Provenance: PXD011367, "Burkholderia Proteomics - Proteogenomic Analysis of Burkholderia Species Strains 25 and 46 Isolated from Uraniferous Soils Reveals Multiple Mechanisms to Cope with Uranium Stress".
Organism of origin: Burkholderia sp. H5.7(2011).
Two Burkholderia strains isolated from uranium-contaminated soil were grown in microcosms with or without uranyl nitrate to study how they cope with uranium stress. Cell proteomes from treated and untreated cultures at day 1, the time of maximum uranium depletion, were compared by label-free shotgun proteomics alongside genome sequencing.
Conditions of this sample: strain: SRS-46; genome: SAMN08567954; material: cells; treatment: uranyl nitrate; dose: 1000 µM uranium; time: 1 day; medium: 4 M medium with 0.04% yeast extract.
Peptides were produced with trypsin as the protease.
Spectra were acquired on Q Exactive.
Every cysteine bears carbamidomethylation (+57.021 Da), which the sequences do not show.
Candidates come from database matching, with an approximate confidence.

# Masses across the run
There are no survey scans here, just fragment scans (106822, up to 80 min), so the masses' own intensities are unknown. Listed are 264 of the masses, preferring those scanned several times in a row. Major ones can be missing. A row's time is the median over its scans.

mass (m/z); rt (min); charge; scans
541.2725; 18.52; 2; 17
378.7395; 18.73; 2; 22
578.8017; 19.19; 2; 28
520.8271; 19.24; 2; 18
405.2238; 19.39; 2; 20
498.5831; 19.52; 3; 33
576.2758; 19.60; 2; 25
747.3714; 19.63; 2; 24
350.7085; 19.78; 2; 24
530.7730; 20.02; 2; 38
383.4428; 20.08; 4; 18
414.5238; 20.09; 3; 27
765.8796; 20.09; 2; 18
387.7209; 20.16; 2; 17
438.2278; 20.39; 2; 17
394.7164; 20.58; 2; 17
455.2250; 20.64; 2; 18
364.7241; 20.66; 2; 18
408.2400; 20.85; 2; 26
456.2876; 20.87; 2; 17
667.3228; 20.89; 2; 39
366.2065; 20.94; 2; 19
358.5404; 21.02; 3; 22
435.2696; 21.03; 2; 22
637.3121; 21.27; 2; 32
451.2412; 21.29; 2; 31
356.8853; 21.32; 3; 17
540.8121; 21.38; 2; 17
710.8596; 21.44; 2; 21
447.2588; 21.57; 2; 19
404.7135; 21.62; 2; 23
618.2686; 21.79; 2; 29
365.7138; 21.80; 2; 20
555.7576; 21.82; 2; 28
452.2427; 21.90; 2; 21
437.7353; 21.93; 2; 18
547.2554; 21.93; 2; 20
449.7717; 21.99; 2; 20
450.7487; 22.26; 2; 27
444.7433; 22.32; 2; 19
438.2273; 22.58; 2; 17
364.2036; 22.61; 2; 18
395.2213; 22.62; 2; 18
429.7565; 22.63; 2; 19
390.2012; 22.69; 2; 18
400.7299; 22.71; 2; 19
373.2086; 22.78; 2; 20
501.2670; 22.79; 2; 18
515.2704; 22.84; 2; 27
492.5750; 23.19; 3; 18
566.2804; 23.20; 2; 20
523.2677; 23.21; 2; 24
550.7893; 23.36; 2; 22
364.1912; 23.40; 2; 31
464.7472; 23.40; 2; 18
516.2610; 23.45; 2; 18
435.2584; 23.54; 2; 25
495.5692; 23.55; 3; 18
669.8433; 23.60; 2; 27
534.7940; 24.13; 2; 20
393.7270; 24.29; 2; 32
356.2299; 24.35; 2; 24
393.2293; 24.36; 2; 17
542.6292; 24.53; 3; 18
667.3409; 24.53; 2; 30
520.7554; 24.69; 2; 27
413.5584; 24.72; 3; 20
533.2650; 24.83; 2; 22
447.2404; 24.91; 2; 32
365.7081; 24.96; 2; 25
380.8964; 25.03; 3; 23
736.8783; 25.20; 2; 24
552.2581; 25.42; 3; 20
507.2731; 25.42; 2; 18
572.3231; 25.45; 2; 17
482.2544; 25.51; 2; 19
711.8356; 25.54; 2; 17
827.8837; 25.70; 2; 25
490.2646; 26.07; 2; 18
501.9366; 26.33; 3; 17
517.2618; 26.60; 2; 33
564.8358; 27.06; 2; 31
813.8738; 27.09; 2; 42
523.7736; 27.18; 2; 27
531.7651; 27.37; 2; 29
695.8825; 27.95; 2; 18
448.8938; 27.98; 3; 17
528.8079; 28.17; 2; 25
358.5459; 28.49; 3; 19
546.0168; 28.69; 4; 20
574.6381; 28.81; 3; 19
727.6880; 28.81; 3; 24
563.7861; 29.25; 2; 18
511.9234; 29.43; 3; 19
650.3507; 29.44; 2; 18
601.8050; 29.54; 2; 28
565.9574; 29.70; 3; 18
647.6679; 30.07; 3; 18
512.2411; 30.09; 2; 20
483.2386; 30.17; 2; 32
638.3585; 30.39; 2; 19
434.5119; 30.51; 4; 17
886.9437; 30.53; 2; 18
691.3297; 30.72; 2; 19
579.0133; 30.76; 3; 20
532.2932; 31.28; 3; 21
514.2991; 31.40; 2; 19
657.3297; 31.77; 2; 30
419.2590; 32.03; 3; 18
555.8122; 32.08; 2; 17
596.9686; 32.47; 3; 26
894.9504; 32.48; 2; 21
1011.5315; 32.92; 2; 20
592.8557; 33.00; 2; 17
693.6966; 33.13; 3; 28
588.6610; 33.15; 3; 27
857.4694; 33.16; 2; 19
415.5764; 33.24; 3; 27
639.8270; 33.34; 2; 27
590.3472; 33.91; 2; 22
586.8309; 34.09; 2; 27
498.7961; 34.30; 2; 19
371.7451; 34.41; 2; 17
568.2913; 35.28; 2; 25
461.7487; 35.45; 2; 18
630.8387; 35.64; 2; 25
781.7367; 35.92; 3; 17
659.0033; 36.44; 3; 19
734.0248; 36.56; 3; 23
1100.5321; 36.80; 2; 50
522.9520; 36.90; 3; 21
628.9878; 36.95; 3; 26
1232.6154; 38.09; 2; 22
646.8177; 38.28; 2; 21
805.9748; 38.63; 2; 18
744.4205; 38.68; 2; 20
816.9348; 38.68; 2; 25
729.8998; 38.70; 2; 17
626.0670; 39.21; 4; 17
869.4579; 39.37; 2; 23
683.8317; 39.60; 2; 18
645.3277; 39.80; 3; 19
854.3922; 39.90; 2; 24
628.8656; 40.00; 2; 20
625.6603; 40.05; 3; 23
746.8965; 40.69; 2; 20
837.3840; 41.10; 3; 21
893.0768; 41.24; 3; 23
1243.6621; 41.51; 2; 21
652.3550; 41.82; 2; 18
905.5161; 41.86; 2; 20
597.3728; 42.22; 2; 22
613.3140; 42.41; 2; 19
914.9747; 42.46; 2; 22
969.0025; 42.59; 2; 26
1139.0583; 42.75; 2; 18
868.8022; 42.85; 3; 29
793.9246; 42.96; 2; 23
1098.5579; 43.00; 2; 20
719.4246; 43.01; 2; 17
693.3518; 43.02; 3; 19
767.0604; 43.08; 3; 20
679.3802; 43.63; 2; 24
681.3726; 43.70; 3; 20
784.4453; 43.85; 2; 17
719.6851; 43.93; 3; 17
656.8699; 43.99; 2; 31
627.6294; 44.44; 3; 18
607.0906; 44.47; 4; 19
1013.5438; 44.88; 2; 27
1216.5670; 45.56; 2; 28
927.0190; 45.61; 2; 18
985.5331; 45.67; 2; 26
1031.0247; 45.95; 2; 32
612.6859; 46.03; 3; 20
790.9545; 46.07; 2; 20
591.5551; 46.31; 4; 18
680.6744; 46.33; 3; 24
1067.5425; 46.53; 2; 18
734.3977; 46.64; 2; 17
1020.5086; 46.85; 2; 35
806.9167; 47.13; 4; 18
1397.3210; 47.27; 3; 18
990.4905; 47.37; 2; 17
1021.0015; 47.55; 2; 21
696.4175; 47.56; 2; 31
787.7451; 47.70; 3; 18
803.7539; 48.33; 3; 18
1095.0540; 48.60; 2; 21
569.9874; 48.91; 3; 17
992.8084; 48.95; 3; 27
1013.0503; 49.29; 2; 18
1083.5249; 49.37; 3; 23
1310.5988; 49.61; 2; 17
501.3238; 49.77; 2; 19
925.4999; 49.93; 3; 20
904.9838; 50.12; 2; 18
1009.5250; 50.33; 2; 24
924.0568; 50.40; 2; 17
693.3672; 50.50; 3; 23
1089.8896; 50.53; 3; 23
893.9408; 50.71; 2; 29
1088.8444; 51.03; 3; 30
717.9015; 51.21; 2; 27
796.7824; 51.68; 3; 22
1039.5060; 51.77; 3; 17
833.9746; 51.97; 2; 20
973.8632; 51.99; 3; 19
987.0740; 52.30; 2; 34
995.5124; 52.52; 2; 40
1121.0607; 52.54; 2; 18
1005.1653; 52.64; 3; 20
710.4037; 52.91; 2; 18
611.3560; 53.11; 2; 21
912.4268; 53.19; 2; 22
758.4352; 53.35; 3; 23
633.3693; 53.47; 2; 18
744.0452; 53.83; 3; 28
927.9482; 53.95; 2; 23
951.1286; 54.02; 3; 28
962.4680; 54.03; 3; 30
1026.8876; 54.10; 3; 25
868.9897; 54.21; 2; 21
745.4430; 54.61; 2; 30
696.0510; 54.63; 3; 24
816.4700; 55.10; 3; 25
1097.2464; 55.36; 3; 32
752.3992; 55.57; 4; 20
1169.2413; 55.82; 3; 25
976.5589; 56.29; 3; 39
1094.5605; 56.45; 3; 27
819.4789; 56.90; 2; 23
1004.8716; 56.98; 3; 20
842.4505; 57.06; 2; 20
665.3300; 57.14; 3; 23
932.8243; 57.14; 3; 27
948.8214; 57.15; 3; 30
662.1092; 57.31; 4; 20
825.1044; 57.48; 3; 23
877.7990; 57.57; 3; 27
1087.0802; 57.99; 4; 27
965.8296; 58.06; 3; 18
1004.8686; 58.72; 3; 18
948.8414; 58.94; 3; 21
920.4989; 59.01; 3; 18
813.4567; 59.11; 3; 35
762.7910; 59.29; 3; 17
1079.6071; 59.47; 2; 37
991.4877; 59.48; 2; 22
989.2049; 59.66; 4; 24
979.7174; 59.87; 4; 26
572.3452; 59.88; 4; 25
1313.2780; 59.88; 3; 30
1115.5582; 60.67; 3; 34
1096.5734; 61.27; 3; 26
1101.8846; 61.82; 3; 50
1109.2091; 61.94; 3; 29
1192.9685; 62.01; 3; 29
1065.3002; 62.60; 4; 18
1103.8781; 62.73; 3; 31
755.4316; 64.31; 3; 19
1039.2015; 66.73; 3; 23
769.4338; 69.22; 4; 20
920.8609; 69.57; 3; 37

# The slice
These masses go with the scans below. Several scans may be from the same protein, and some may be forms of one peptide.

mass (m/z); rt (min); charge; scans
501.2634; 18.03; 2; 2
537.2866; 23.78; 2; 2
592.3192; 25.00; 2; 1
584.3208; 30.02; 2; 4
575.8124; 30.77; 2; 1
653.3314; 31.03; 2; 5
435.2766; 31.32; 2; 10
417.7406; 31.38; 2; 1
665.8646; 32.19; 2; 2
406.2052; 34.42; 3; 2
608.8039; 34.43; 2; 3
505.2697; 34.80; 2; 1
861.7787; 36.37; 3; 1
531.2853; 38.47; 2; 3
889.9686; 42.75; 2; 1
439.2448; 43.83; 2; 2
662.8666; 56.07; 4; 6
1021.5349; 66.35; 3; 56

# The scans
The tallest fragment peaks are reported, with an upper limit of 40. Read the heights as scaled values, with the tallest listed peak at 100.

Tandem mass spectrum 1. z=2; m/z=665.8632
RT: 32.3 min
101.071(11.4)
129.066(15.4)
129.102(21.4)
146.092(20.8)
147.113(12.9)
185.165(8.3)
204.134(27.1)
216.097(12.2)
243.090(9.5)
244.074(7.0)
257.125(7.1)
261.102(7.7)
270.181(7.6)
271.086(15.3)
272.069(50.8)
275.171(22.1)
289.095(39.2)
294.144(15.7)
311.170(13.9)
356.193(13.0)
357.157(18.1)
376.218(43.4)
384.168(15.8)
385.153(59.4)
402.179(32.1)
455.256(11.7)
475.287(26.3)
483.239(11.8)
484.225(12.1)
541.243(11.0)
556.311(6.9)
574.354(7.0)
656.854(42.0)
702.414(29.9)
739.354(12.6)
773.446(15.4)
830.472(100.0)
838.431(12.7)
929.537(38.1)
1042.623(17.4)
Match: QCLVGAGAVVTAGK (99%)
Protein: Gamma carbonic anhydrase family protein (WT26_26400, A0A1B4PZT4, Burkholderia cepacia)
Fragment assignments:
mz,ion
147.113,y1
204.134,y2
275.171,y3
376.218,y4
475.287,y5
574.354,y6
702.414,y8
773.446,y9
830.472,y10
929.537,y11
1042.623,y12
289.095,b2
402.179,b3
129.102,y1-H2O
271.086,b2-H2O
272.069,b2-NH3
384.168,b3-H2O
385.153,b3-NH3
483.239,b4-H2O
484.225,b4-NH3
541.243,b5-NH3
739.354,b8-H2O
101.071,a1
261.102,a2
656.854,p-H2O^2+
129.066,int GA
257.125,int GAGA
270.181,int LVG

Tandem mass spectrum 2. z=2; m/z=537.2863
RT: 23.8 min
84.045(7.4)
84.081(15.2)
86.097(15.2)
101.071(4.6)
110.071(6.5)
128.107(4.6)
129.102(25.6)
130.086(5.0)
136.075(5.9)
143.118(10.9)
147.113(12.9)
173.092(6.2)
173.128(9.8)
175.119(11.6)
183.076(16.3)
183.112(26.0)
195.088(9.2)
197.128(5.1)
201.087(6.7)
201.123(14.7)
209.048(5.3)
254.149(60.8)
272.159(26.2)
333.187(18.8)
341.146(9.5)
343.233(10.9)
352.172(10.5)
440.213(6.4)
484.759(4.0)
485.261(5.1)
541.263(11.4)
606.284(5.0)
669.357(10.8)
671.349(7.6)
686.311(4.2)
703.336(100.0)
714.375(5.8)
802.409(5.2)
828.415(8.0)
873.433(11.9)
Match: VTAVPGTDGTR (99%)
Protein: VOC family protein (DPR02_38610, A0AAQ0JFS4, Burkholderia cepacia)
Fragment assignments:
mz,ion
175.119,y1
333.187,y3
606.284,y6
703.336,y7
352.172,y7^2+
802.409,y8
873.433,y9
201.123,b2
272.159,b3
686.311,y7-NH3
183.112,b2-H2O
254.149,b3-H2O
173.128,a2
173.092,int TA
197.128,int VP

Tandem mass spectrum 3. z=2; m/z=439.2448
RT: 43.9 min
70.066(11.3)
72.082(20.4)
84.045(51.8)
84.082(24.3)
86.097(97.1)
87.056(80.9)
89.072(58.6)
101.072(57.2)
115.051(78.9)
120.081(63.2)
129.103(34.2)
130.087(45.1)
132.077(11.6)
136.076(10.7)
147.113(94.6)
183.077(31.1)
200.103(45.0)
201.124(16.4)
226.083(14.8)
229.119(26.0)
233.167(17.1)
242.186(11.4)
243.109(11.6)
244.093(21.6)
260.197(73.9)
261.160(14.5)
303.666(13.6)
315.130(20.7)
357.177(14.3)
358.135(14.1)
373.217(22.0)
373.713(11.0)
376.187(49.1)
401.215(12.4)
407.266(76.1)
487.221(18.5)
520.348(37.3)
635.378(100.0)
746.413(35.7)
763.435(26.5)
Match: (+43.01)-AQDIFLK (90%)
Protein: Hcp1 family type VI secretion system effector (WL73_00365, A0A108J9Z5, Burkholderia ubonensis)
Fragment assignments:
mz,ion
147.113,y1
260.197,y2
407.266,y3
520.348,y4
635.378,y5
763.435,y6
115.051,b1
243.109,b2
358.135,b3
129.103,y1-H2O
130.087,y1-NH3
242.186,y2-H2O
746.413,y6-NH3
373.217,y6-H2O^2+
373.713,y6-NH3^2+
226.083,b2-NH3
87.056,a1
201.124,int DI-CO
229.119,int DI
233.167,int IF-CO
244.093,int QD
261.160,int IF
357.177,int QDI
376.187,int DIF
84.045,immonium Q-NH3
84.082,immonium K-NH3
86.097,immonium L/I
101.072,immonium Q
120.081,immonium F

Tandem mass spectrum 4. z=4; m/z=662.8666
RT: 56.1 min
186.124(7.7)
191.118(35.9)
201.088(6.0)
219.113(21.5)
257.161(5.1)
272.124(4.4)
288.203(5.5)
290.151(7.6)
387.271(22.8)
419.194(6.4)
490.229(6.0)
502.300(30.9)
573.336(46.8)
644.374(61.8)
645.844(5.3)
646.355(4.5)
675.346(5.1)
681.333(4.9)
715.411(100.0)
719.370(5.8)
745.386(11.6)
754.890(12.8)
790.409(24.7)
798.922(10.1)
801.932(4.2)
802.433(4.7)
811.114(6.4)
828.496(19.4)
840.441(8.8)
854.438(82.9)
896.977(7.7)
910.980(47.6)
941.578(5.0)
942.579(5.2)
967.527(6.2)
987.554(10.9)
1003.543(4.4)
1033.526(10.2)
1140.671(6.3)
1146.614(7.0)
Match: AFAEAGKPIAAICHAAQLLAAADVIR (99%)
Protein: DJ-1/PfpI domain-containing protein (Q45084, Burkholderia cepacia)
Fragment assignments:
mz,ion
288.203,y2
387.271,y3
502.300,y4
573.336,y5
644.374,y6
715.411,y7
828.496,y8
941.578,y9
1140.671,y11
987.554,y19^2+
219.113,b2
290.151,b3
419.194,b4
490.229,b5
675.346,b7
719.370,b14^2+
754.890,b15^2+
790.409,b16^2+
854.438,b17^2+
910.980,b18^2+
967.527,b19^2+
191.118,a2
186.124,int GK
201.088,int AE
257.161,int AGK
272.124,int AEA
942.579,y9 isotope

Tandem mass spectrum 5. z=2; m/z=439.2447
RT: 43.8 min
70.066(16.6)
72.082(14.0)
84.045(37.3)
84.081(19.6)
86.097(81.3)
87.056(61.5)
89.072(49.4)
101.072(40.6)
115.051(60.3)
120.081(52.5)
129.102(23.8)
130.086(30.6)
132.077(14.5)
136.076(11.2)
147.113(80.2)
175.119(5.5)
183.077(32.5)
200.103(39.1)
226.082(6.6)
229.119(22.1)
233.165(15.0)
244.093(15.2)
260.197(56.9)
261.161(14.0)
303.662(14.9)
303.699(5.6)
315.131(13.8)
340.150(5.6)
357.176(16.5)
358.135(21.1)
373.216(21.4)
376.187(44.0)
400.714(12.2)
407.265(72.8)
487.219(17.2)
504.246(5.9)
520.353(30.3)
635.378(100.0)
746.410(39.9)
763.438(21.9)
The same precursor as scan 3 and at about the same time. The peaks in common include scan 3's b1, b3, y1, y2, y3, y4, y5 and y6.
Match: (+43.01)-AQDIFLK (90%)
Protein: Hcp1 family type VI secretion system effector (WL73_00365, A0A108J9Z5, Burkholderia ubonensis)
Fragment assignments:
mz,ion
147.113,y1
260.197,y2
407.265,y3
520.353,y4
635.378,y5
763.438,y6
115.051,b1
358.135,b3
129.102,y1-H2O
130.086,y1-NH3
746.410,y6-NH3
373.216,y6-H2O^2+
226.082,b2-NH3
87.056,a1
229.119,int DI
233.165,int IF-CO
244.093,int QD
261.161,int IF
357.176,int QDI
376.187,int DIF
504.246,int QDIF
84.045,immonium Q-NH3
84.081,immonium K-NH3
86.097,immonium L/I
101.072,immonium Q
120.081,immonium F

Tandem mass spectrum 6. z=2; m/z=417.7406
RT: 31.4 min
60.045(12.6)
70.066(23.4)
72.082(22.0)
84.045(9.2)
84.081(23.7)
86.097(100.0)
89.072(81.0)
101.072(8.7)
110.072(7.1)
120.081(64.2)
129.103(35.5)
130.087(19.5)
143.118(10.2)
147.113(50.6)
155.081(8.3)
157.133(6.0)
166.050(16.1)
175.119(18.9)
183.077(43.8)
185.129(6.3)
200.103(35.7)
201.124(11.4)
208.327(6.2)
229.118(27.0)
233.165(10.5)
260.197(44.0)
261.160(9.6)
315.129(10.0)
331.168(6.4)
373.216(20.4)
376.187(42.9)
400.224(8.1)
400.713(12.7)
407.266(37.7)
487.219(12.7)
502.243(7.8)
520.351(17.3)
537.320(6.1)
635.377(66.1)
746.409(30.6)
Against scan 5, this peptide measures about 43.01 Da lighter. Recurring here: scan 5's y1, y2, y3, y4 and y5. Shifted by that mass: scan 5's b3 to 315.129.
Match: AQDIFLK (99%)
Protein: Hcp1 family type VI secretion system effector (WL73_00365, A0A108J9Z5, Burkholderia ubonensis)
Fragment assignments:
mz,ion
147.113,y1
260.197,y2
407.266,y3
520.351,y4
635.377,y5
200.103,b2
315.129,b3
129.103,y1-H2O
130.087,y1-NH3
746.409,y6-NH3
373.216,y6-H2O^2+
183.077,b2-NH3
201.124,int DI-CO
229.118,int DI
233.165,int IF-CO
261.160,int IF
376.187,int DIF
84.045,immonium Q-NH3
84.081,immonium K-NH3
86.097,immonium L/I
101.072,immonium Q
120.081,immonium F

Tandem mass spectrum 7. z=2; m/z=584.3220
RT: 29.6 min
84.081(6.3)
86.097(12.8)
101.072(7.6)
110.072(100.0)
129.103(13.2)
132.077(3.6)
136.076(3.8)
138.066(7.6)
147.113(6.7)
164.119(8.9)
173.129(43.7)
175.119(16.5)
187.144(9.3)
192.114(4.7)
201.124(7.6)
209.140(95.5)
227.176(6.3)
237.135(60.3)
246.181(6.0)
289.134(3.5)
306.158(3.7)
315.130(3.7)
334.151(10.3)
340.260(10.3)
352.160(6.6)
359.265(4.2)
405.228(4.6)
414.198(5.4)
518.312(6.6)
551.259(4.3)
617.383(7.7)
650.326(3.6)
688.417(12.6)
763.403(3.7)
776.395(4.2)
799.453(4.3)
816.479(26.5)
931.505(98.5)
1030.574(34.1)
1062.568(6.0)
Match: HVDQAVLVMR (99%)
Protein: Hcp1 family type VI secretion system effector (WL73_00365, A0A108J9Z5, Burkholderia ubonensis)
Fragment assignments:
mz,ion
175.119,y1
306.158,y2
405.228,y3
518.312,y4
617.383,y5
688.417,y6
816.479,y7
931.505,y8
1030.574,y9
237.135,b2
352.160,b3
551.259,b5
650.326,b6
763.403,b7
289.134,y2-NH3
799.453,y7-NH3
334.151,b3-H2O
209.140,a2
315.130,int DQA
414.198,int VDQA
86.097,immonium L/I
101.072,immonium Q
110.072,immonium H

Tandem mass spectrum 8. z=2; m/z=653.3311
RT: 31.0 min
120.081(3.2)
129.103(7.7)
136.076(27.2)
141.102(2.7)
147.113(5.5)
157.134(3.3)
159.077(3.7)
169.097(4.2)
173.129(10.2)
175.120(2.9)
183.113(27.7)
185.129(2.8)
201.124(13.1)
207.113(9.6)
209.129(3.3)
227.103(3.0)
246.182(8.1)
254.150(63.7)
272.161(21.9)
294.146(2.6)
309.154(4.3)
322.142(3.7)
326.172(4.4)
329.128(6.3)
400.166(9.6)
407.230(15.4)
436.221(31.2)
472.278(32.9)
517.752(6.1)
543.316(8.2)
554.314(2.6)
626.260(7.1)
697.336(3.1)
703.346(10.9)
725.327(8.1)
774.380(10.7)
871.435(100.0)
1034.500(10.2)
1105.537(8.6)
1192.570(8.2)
Match: ISAYPACAPEVK (99%)
Protein: DJ-1/PfpI domain-containing protein (Q45084, Burkholderia cepacia)
Fragment assignments:
mz,ion
147.113,y1
246.182,y2
472.278,y4
543.316,y5
703.346,y6
774.380,y7
871.435,y8
436.221,y8^2+
1034.500,y9
517.752,y9^2+
1105.537,y10
1192.570,y11
201.124,b2
272.161,b3
129.103,y1-H2O
183.113,b2-H2O
254.150,b3-H2O
173.129,a2
141.102,int PA-CO
159.077,int SA
169.097,int PA
227.103,int PE
322.142,int SAY
326.172,int PEV
329.128,int PAC
400.166,int PACA
626.260,int PACAPE
136.076,immonium Y

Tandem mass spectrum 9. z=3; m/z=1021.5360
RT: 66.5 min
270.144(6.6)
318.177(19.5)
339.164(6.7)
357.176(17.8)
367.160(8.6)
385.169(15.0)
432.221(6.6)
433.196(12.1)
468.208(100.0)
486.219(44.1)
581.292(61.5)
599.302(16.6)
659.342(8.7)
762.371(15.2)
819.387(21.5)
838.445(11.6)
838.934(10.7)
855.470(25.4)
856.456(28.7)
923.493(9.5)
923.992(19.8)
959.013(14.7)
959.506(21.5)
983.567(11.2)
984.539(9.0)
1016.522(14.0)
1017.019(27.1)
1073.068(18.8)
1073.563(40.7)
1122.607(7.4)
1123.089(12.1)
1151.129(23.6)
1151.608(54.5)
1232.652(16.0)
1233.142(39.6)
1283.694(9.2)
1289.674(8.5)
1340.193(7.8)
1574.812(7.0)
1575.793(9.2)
Match: unassigned

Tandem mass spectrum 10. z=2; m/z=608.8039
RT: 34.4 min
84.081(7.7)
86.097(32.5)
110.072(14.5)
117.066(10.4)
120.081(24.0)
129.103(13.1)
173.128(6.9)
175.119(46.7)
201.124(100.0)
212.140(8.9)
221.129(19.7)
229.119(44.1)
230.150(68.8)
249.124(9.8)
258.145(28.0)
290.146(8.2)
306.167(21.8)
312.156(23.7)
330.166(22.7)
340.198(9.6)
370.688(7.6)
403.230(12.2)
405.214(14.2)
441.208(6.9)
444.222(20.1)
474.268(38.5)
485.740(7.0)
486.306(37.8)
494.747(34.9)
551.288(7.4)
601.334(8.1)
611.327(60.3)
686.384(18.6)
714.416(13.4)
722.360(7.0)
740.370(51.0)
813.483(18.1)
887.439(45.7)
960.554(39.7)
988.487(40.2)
Match: DLTFEHAIDR (99%)
Protein: Hcp1 family type VI secretion system effector (WL73_00365, A0A108J9Z5, Burkholderia ubonensis)
Fragment assignments:
mz,ion
175.119,y1
290.146,y2
403.230,y3
474.268,y4
611.327,y5
306.167,y5^2+
740.370,y6
370.688,y6^2+
887.439,y7
444.222,y7^2+
988.487,y8
494.747,y8^2+
551.288,y9^2+
229.119,b2
330.166,b3
722.360,y6-H2O
485.740,y8-H2O^2+
312.156,b3-H2O
201.124,a2
221.129,int TF-CO
249.124,int TF
86.097,immonium L/I
110.072,immonium H
120.081,immonium F

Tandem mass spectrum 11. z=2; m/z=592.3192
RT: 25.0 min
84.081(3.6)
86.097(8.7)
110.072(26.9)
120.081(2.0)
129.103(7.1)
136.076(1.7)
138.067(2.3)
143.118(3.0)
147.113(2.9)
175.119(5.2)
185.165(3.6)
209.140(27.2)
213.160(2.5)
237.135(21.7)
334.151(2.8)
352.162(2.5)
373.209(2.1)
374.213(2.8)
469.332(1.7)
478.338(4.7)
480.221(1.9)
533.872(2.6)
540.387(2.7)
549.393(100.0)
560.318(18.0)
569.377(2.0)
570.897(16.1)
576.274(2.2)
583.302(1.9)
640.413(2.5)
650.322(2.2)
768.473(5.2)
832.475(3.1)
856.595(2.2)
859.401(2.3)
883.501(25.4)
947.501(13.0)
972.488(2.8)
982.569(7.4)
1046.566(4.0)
Compared with scan 7, this peptide measures about 15.99 Da heavier. Recurring here: scan 7's b2, b3, b6 and y1. Moved by the same mass: scan 7's y7 to 832.475, y8 to 947.501, y9 to 1046.566.
Match: HVDQAVLVM(+15.99)R (99%)
Protein: Hcp1 family type VI secretion system effector (WL73_00365, A0A108J9Z5, Burkholderia ubonensis)
Fragment assignments:
mz,ion
175.119,y1
832.475,y7
947.501,y8
1046.566,y9
237.135,b2
352.162,b3
480.221,b4
650.322,b6
569.377,y5-CH4SO
640.413,y6-CH4SO
768.473,y7-CH4SO
883.501,y8-CH4SO
982.569,y9-CH4SO
334.151,b3-H2O
209.140,a2
560.318,p-CH4SO^2+
86.097,immonium L/I
110.072,immonium H

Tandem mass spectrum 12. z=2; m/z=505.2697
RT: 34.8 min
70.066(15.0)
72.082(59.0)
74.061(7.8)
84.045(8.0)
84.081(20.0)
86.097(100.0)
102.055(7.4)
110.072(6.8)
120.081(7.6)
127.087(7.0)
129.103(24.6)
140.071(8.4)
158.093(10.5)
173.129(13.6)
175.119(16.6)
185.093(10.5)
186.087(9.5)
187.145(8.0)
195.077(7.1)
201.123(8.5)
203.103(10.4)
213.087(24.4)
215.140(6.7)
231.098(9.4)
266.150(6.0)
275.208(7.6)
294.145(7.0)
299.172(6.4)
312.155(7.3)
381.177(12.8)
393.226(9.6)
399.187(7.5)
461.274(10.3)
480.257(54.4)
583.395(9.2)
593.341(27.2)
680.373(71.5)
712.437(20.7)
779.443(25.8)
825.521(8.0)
Match: ETVSLSFAR (99%)
Protein: Hcp1 family type VI secretion system effector (WL73_00365, A0A108J9Z5, Burkholderia ubonensis)
Fragment assignments:
mz,ion
175.119,y1
393.226,y3
480.257,y4
593.341,y5
680.373,y6
779.443,y7
231.098,b2
158.093,y1-NH3
213.087,b2-H2O
312.155,b3-H2O
399.187,b4-H2O
102.055,a1
203.103,a2
173.129,int TV-CO
201.123,int TV
72.082,immonium V
74.061,immonium T
84.045,immonium E-H2O
86.097,immonium L/I
120.081,immonium F
Probably mixed in: NAIEIVPVR, 2+, precursor 505.80. Ions: b2 186.087, b3 299.172, y5 583.395, y6 712.437, y7 825.521

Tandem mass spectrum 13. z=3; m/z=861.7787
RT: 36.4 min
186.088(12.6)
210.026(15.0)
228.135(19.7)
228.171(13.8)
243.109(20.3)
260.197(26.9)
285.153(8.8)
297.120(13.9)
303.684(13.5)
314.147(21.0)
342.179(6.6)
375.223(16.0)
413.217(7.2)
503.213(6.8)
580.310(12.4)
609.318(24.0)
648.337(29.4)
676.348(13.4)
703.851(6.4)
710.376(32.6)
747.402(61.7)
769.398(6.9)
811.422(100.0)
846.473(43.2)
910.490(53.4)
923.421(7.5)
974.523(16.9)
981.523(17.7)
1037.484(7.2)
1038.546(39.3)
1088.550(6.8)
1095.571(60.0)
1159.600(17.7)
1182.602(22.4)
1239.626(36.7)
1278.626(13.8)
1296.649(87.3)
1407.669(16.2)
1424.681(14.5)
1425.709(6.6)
Match: VKQEYVVQNAQGGSGGAVTTSFDIK (99%)
Protein: Hcp1 family type VI secretion system effector (WL73_00365, A0A108J9Z5, Burkholderia ubonensis)
Fragment assignments:
mz,ion
260.197,y2
375.223,y3
609.318,y5
710.376,y6
811.422,y7
910.490,y8
981.523,y9
1038.546,y10
1095.571,y11
1182.602,y12
1239.626,y13
1296.649,y14
228.171,b2
648.337,b5
747.402,b6
846.473,b7
974.523,b8
1159.600,b10
580.310,b10^2+
1278.626,y14-H2O
1407.669,y15-NH3
703.851,y15-H2O^2+
186.088,int NA
228.135,int VQ
243.109,int QN
314.147,int QNA
342.179,int VQN
413.217,int VQNA

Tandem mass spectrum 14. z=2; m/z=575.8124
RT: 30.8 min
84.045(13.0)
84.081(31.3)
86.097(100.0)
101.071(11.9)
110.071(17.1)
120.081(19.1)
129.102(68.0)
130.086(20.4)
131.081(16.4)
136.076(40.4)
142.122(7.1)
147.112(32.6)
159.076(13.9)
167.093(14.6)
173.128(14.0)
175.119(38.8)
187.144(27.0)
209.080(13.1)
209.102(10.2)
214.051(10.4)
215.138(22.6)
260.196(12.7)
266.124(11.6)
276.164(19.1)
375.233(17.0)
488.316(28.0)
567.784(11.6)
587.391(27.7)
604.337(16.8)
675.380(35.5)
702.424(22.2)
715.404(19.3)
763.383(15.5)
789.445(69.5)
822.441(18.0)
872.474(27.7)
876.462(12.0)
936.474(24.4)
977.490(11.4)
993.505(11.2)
Match: LTM(+15.99)SDVIVTR (99%)
Protein: Hcp1 family type VI secretion system effector (WL73_00365, A0A108J9Z5, Burkholderia ubonensis)
Fragment assignments:
mz,ion
175.119,y1
276.164,y2
375.233,y3
488.316,y4
587.391,y5
702.424,y6
789.445,y7
936.474,y8
215.138,b2
872.474,y8-CH4SO
187.144,a2
86.097,immonium L/I

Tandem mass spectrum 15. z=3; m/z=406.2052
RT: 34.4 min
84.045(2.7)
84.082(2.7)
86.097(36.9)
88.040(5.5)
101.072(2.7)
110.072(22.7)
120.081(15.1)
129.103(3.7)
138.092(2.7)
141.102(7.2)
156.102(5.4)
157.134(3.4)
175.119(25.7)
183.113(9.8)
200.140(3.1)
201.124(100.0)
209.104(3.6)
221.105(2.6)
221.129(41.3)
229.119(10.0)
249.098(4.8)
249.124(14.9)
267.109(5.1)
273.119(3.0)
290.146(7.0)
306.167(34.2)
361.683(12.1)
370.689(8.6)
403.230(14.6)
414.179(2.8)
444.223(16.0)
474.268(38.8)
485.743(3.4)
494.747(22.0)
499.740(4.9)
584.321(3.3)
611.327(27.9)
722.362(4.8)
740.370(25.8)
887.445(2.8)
Same neutral mass as scan 10, at another charge and at about the same time. The peaks in common include scan 10's y4, y5, y5^2+, y6, y6^2+, y7, y7^2+ and y8^2+.
Match: DLTFEHAIDR (99%)
Protein: Hcp1 family type VI secretion system effector (WL73_00365, A0A108J9Z5, Burkholderia ubonensis)
Fragment assignments:
mz,ion
175.119,y1
290.146,y2
403.230,y3
474.268,y4
611.327,y5
306.167,y5^2+
740.370,y6
370.689,y6^2+
887.445,y7
444.223,y7^2+
494.747,y8^2+
229.119,b2
273.119,y2-NH3
722.362,y6-H2O
361.683,y6-H2O^2+
485.743,y8-H2O^2+
88.040,a1
201.124,a2
209.104,int HA
221.129,int TF-CO
249.098,int EH-H2O
249.124,int TF
267.109,int EH
414.179,int FEH
84.045,immonium E-H2O
86.097,immonium L/I
110.072,immonium H
120.081,immonium F

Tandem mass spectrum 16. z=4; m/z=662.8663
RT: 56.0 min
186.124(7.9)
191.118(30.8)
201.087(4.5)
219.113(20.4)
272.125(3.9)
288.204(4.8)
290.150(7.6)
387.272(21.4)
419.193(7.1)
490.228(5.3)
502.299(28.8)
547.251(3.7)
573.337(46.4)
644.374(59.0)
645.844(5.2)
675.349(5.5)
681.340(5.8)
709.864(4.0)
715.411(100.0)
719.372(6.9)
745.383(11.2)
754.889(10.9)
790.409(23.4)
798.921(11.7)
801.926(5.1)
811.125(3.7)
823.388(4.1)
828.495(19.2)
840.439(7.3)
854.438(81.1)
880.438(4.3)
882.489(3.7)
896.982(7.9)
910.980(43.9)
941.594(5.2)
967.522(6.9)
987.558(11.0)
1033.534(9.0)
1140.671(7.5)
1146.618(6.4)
The same precursor as scan 4 and at about the same time. The peaks in common include scan 4's y3, y4, y5, y6, y7, y8, y11 and y19^2+.
Match: AFAEAGKPIAAICHAAQLLAAADVIR (99%)
Protein: DJ-1/PfpI domain-containing protein (Q45084, Burkholderia cepacia)
Fragment assignments:
mz,ion
288.204,y2
387.272,y3
502.299,y4
573.337,y5
644.374,y6
715.411,y7
828.495,y8
1140.671,y11
882.489,y17^2+
987.558,y19^2+
219.113,b2
290.150,b3
419.193,b4
490.228,b5
547.251,b6
675.349,b7
719.372,b14^2+
754.889,b15^2+
790.409,b16^2+
854.438,b17^2+
910.980,b18^2+
967.522,b19^2+
191.118,a2
186.124,int GK
201.087,int AE
272.125,int AEA

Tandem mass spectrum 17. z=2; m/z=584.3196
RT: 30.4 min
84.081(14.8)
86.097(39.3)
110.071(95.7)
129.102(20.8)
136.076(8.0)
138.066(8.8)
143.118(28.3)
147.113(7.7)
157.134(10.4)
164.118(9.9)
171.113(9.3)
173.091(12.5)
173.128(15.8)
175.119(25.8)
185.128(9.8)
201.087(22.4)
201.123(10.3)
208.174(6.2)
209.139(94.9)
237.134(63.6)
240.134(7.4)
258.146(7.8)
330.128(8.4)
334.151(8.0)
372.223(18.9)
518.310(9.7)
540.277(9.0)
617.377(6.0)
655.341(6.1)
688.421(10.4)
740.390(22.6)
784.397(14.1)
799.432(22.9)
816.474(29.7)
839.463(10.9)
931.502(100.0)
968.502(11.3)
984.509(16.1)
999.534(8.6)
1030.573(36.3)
Same precursor as scan 7. The peaks in common include that scan's b2, y1, y4, y5, y6, y7, y8 and y9.
Match: HVDQAVLVMR (99%)
Protein: Hcp1 family type VI secretion system effector (WL73_00365, A0A108J9Z5, Burkholderia ubonensis)
Fragment assignments:
mz,ion
175.119,y1
518.310,y4
617.377,y5
688.421,y6
816.474,y7
931.502,y8
1030.573,y9
237.134,b2
334.151,b3-H2O
209.139,a2
143.118,int AV-CO
171.113,int AV
86.097,immonium L/I
110.071,immonium H

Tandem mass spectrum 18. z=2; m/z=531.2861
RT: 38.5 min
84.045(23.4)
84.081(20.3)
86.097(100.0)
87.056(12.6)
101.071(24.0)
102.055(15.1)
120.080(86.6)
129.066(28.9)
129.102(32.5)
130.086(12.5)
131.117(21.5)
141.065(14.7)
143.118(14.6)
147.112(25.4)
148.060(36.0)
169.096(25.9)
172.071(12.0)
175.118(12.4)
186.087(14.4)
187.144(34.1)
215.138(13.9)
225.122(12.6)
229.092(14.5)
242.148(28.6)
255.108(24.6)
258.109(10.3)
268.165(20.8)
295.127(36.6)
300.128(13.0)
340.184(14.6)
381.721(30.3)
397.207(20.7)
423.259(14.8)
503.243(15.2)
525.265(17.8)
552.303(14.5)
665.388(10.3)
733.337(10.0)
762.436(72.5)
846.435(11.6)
Match: AGGNPLEYLK (99%)
Protein: Hcp1 family type VI secretion system effector (WL73_00365, A0A108J9Z5, Burkholderia ubonensis)
Fragment assignments:
mz,ion
147.112,y1
423.259,y3
552.303,y4
665.388,y5
762.436,y6
381.721,y6^2+
129.066,b2
186.087,b3
300.128,b4
129.102,y1-H2O
130.086,y1-NH3
101.071,a2
229.092,int GGN
340.184,int PLE
84.045,immonium E-H2O
84.081,immonium K-NH3
86.097,immonium L/I
87.056,immonium N
102.055,immonium E

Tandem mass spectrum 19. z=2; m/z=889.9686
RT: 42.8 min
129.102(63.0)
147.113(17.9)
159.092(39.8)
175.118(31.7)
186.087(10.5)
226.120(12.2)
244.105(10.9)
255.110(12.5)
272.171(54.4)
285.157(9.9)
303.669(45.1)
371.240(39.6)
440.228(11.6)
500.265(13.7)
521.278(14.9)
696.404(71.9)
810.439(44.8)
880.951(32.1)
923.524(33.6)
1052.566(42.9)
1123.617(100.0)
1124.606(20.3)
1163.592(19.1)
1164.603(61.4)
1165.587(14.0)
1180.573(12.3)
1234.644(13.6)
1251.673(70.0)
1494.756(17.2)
Match: VGQGWQAELNPEVVPR (99%)
Protein: RNA polymerase sigma-54 factor (DF015_31230, A0AB74D038, Burkholderia ubonensis)
Fragment assignments:
mz,ion
175.118,y1
272.171,y2
371.240,y3
696.404,y6
810.439,y7
923.524,y8
1052.566,y9
1123.617,y10
1251.673,y11
1494.756,y13
285.157,b3
1180.573,b11
1234.644,y11-NH3
129.102,a2
880.951,p-H2O^2+
186.087,int GQ
244.105,int GW
159.092,immonium W

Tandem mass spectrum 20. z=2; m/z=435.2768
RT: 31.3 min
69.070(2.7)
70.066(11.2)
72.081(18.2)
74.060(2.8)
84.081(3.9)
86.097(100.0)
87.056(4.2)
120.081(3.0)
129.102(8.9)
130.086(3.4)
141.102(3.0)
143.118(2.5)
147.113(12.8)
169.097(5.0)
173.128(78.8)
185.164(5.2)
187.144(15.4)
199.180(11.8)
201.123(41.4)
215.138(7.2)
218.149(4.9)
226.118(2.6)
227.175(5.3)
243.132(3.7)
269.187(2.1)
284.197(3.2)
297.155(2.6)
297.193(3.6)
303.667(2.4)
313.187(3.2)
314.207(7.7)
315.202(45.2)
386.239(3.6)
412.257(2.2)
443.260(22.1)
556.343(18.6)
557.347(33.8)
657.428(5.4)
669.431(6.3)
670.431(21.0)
Match: SLILGAPAK (99%)
Protein: Gamma carbonic anhydrase family protein (WT26_26400, A0A1B4PZT4, Burkholderia cepacia)
Fragment assignments:
mz,ion
147.113,y1
218.149,y2
315.202,y3
386.239,y4
443.260,y5
556.343,y6
669.431,y7
201.123,b2
314.207,b3
129.102,y1-H2O
130.086,y1-NH3
297.193,y3-H2O
173.128,a2
141.102,int AP-CO
169.097,int AP
199.180,int LI-CO
226.118,int GAP
227.175,int LI
284.197,int ILG
297.155,int GAPA
70.066,immonium P
84.081,immonium K-NH3
86.097,immonium L/I

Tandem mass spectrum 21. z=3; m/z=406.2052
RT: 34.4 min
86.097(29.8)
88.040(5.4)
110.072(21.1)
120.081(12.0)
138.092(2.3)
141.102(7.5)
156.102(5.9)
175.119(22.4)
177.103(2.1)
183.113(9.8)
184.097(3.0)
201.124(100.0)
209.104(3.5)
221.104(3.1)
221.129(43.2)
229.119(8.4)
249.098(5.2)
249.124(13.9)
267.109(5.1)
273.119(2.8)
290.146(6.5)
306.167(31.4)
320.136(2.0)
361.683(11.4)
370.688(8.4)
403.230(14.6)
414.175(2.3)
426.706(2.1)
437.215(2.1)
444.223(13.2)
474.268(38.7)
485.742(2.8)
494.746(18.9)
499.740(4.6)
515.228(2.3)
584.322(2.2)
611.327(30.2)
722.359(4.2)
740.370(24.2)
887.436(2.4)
Same precursor as scan 15 and at about the same time. Shared peaks include scan 15's y4, y5, y5^2+, y6, y6^2+, y7, y7^2+ and y8^2+.
Match: DLTFEHAIDR (99%)
Protein: Hcp1 family type VI secretion system effector (WL73_00365, A0A108J9Z5, Burkholderia ubonensis)
Fragment assignments:
mz,ion
175.119,y1
290.146,y2
403.230,y3
474.268,y4
611.327,y5
306.167,y5^2+
740.370,y6
370.688,y6^2+
887.436,y7
444.223,y7^2+
494.746,y8^2+
229.119,b2
273.119,y2-NH3
722.359,y6-H2O
361.683,y6-H2O^2+
485.742,y8-H2O^2+
88.040,a1
201.124,a2
209.104,int HA
221.129,int TF-CO
249.098,int EH-H2O
249.124,int TF
267.109,int EH
414.175,int FEH
437.215,int HAID
515.228,int TFEH
86.097,immonium L/I
110.072,immonium H
120.081,immonium F

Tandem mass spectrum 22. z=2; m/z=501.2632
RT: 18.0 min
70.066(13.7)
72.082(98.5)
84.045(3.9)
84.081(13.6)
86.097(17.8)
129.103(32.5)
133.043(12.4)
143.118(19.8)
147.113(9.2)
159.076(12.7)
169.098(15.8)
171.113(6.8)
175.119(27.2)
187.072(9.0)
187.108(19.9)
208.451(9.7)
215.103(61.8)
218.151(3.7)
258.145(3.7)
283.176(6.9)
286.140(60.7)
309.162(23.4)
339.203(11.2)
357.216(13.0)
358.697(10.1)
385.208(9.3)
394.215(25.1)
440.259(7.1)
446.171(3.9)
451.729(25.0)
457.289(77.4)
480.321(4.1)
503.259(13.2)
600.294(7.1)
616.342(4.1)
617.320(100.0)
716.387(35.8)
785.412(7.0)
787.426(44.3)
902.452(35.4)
Match: VDAVCPGKR (99%)
Protein: DJ-1/PfpI domain-containing protein (Q45084, Burkholderia cepacia)
Fragment assignments:
mz,ion
175.119,y1
457.289,y4
617.320,y5
309.162,y5^2+
716.387,y6
358.697,y6^2+
787.426,y7
394.215,y7^2+
902.452,y8
451.729,y8^2+
215.103,b2
286.140,b3
385.208,b4
440.259,y4-NH3
600.294,y5-NH3
187.108,a2
258.145,a3
357.216,a4
143.118,int AV-CO
159.076,int DA-CO
171.113,int AV
187.072,int DA
283.176,int PGK
446.171,int DAVC
70.066,immonium P
72.082,immonium V
84.081,immonium K-NH3
133.043,immonium C(cam)

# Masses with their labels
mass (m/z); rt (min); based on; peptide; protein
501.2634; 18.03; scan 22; VDAVCPGKR; DJ-1/PfpI domain-containing protein (Q45084)
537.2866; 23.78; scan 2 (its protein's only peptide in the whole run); VTAVPGTDGTR; VOC family protein (A0AAQ0JFS4) (rests on one peptide)
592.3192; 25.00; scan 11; HVDQAVLVM(+15.99)R; Hcp1 family type VI secretion system effector (A0A108J9Z5)
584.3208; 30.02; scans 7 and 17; HVDQAVLVMR; Hcp1 family type VI secretion system effector (A0A108J9Z5)
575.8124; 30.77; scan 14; LTM(+15.99)SDVIVTR; Hcp1 family type VI secretion system effector (A0A108J9Z5)
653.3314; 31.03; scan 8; ISAYPACAPEVK; DJ-1/PfpI domain-containing protein (Q45084)
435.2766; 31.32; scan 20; SLILGAPAK; Gamma carbonic anhydrase family protein (A0A1B4PZT4)
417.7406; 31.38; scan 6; AQDIFLK; Hcp1 family type VI secretion system effector (A0A108J9Z5)
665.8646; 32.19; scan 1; QCLVGAGAVVTAGK; Gamma carbonic anhydrase family protein (A0A1B4PZT4)
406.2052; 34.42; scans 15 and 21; DLTFEHAIDR; Hcp1 family type VI secretion system effector (A0A108J9Z5)
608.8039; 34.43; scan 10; DLTFEHAIDR; Hcp1 family type VI secretion system effector (A0A108J9Z5)
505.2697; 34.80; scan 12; ETVSLSFAR; Hcp1 family type VI secretion system effector (A0A108J9Z5)
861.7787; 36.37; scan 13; VKQEYVVQNAQGGSGGAVTTSFDIK; Hcp1 family type VI secretion system effector (A0A108J9Z5)
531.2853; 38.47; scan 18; AGGNPLEYLK; Hcp1 family type VI secretion system effector (A0A108J9Z5)
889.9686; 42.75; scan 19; VGQGWQAELNPEVVPR; RNA polymerase sigma-54 factor (A0AB74D038)
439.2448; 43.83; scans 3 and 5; (+43.01)-AQDIFLK; Hcp1 family type VI secretion system effector (A0A108J9Z5)
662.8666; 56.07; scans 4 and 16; AFAEAGKPIAAICHAAQLLAAADVIR; DJ-1/PfpI domain-containing protein (Q45084)
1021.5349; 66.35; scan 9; unlabelled; -

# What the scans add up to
- Scans 1 and 20: 2 peptides of Gamma carbonic anhydrase family protein (WT26_26400, A0A1B4PZT4, Burkholderia cepacia). These scans cover residues 112-125 and 131-139 of its 177 residues.
- Scans 3, 5, 6, 7, 10, 11, 12, 13, 14, 15, 17, 18 and 21: 7 peptides of Hcp1 family type VI secretion system effector (WL73_00365, A0A108J9Z5, Burkholderia ubonensis). These scans cover residues 2-8, 55-64, 78-87, 89-108 and 123-156 of its 161 residues.
- Scans 4, 8, 16 and 22: 3 peptides of DJ-1/PfpI domain-containing protein (Q45084, Burkholderia cepacia). These scans cover residues 37-45, 111-136 and 140-151 of its 197 residues.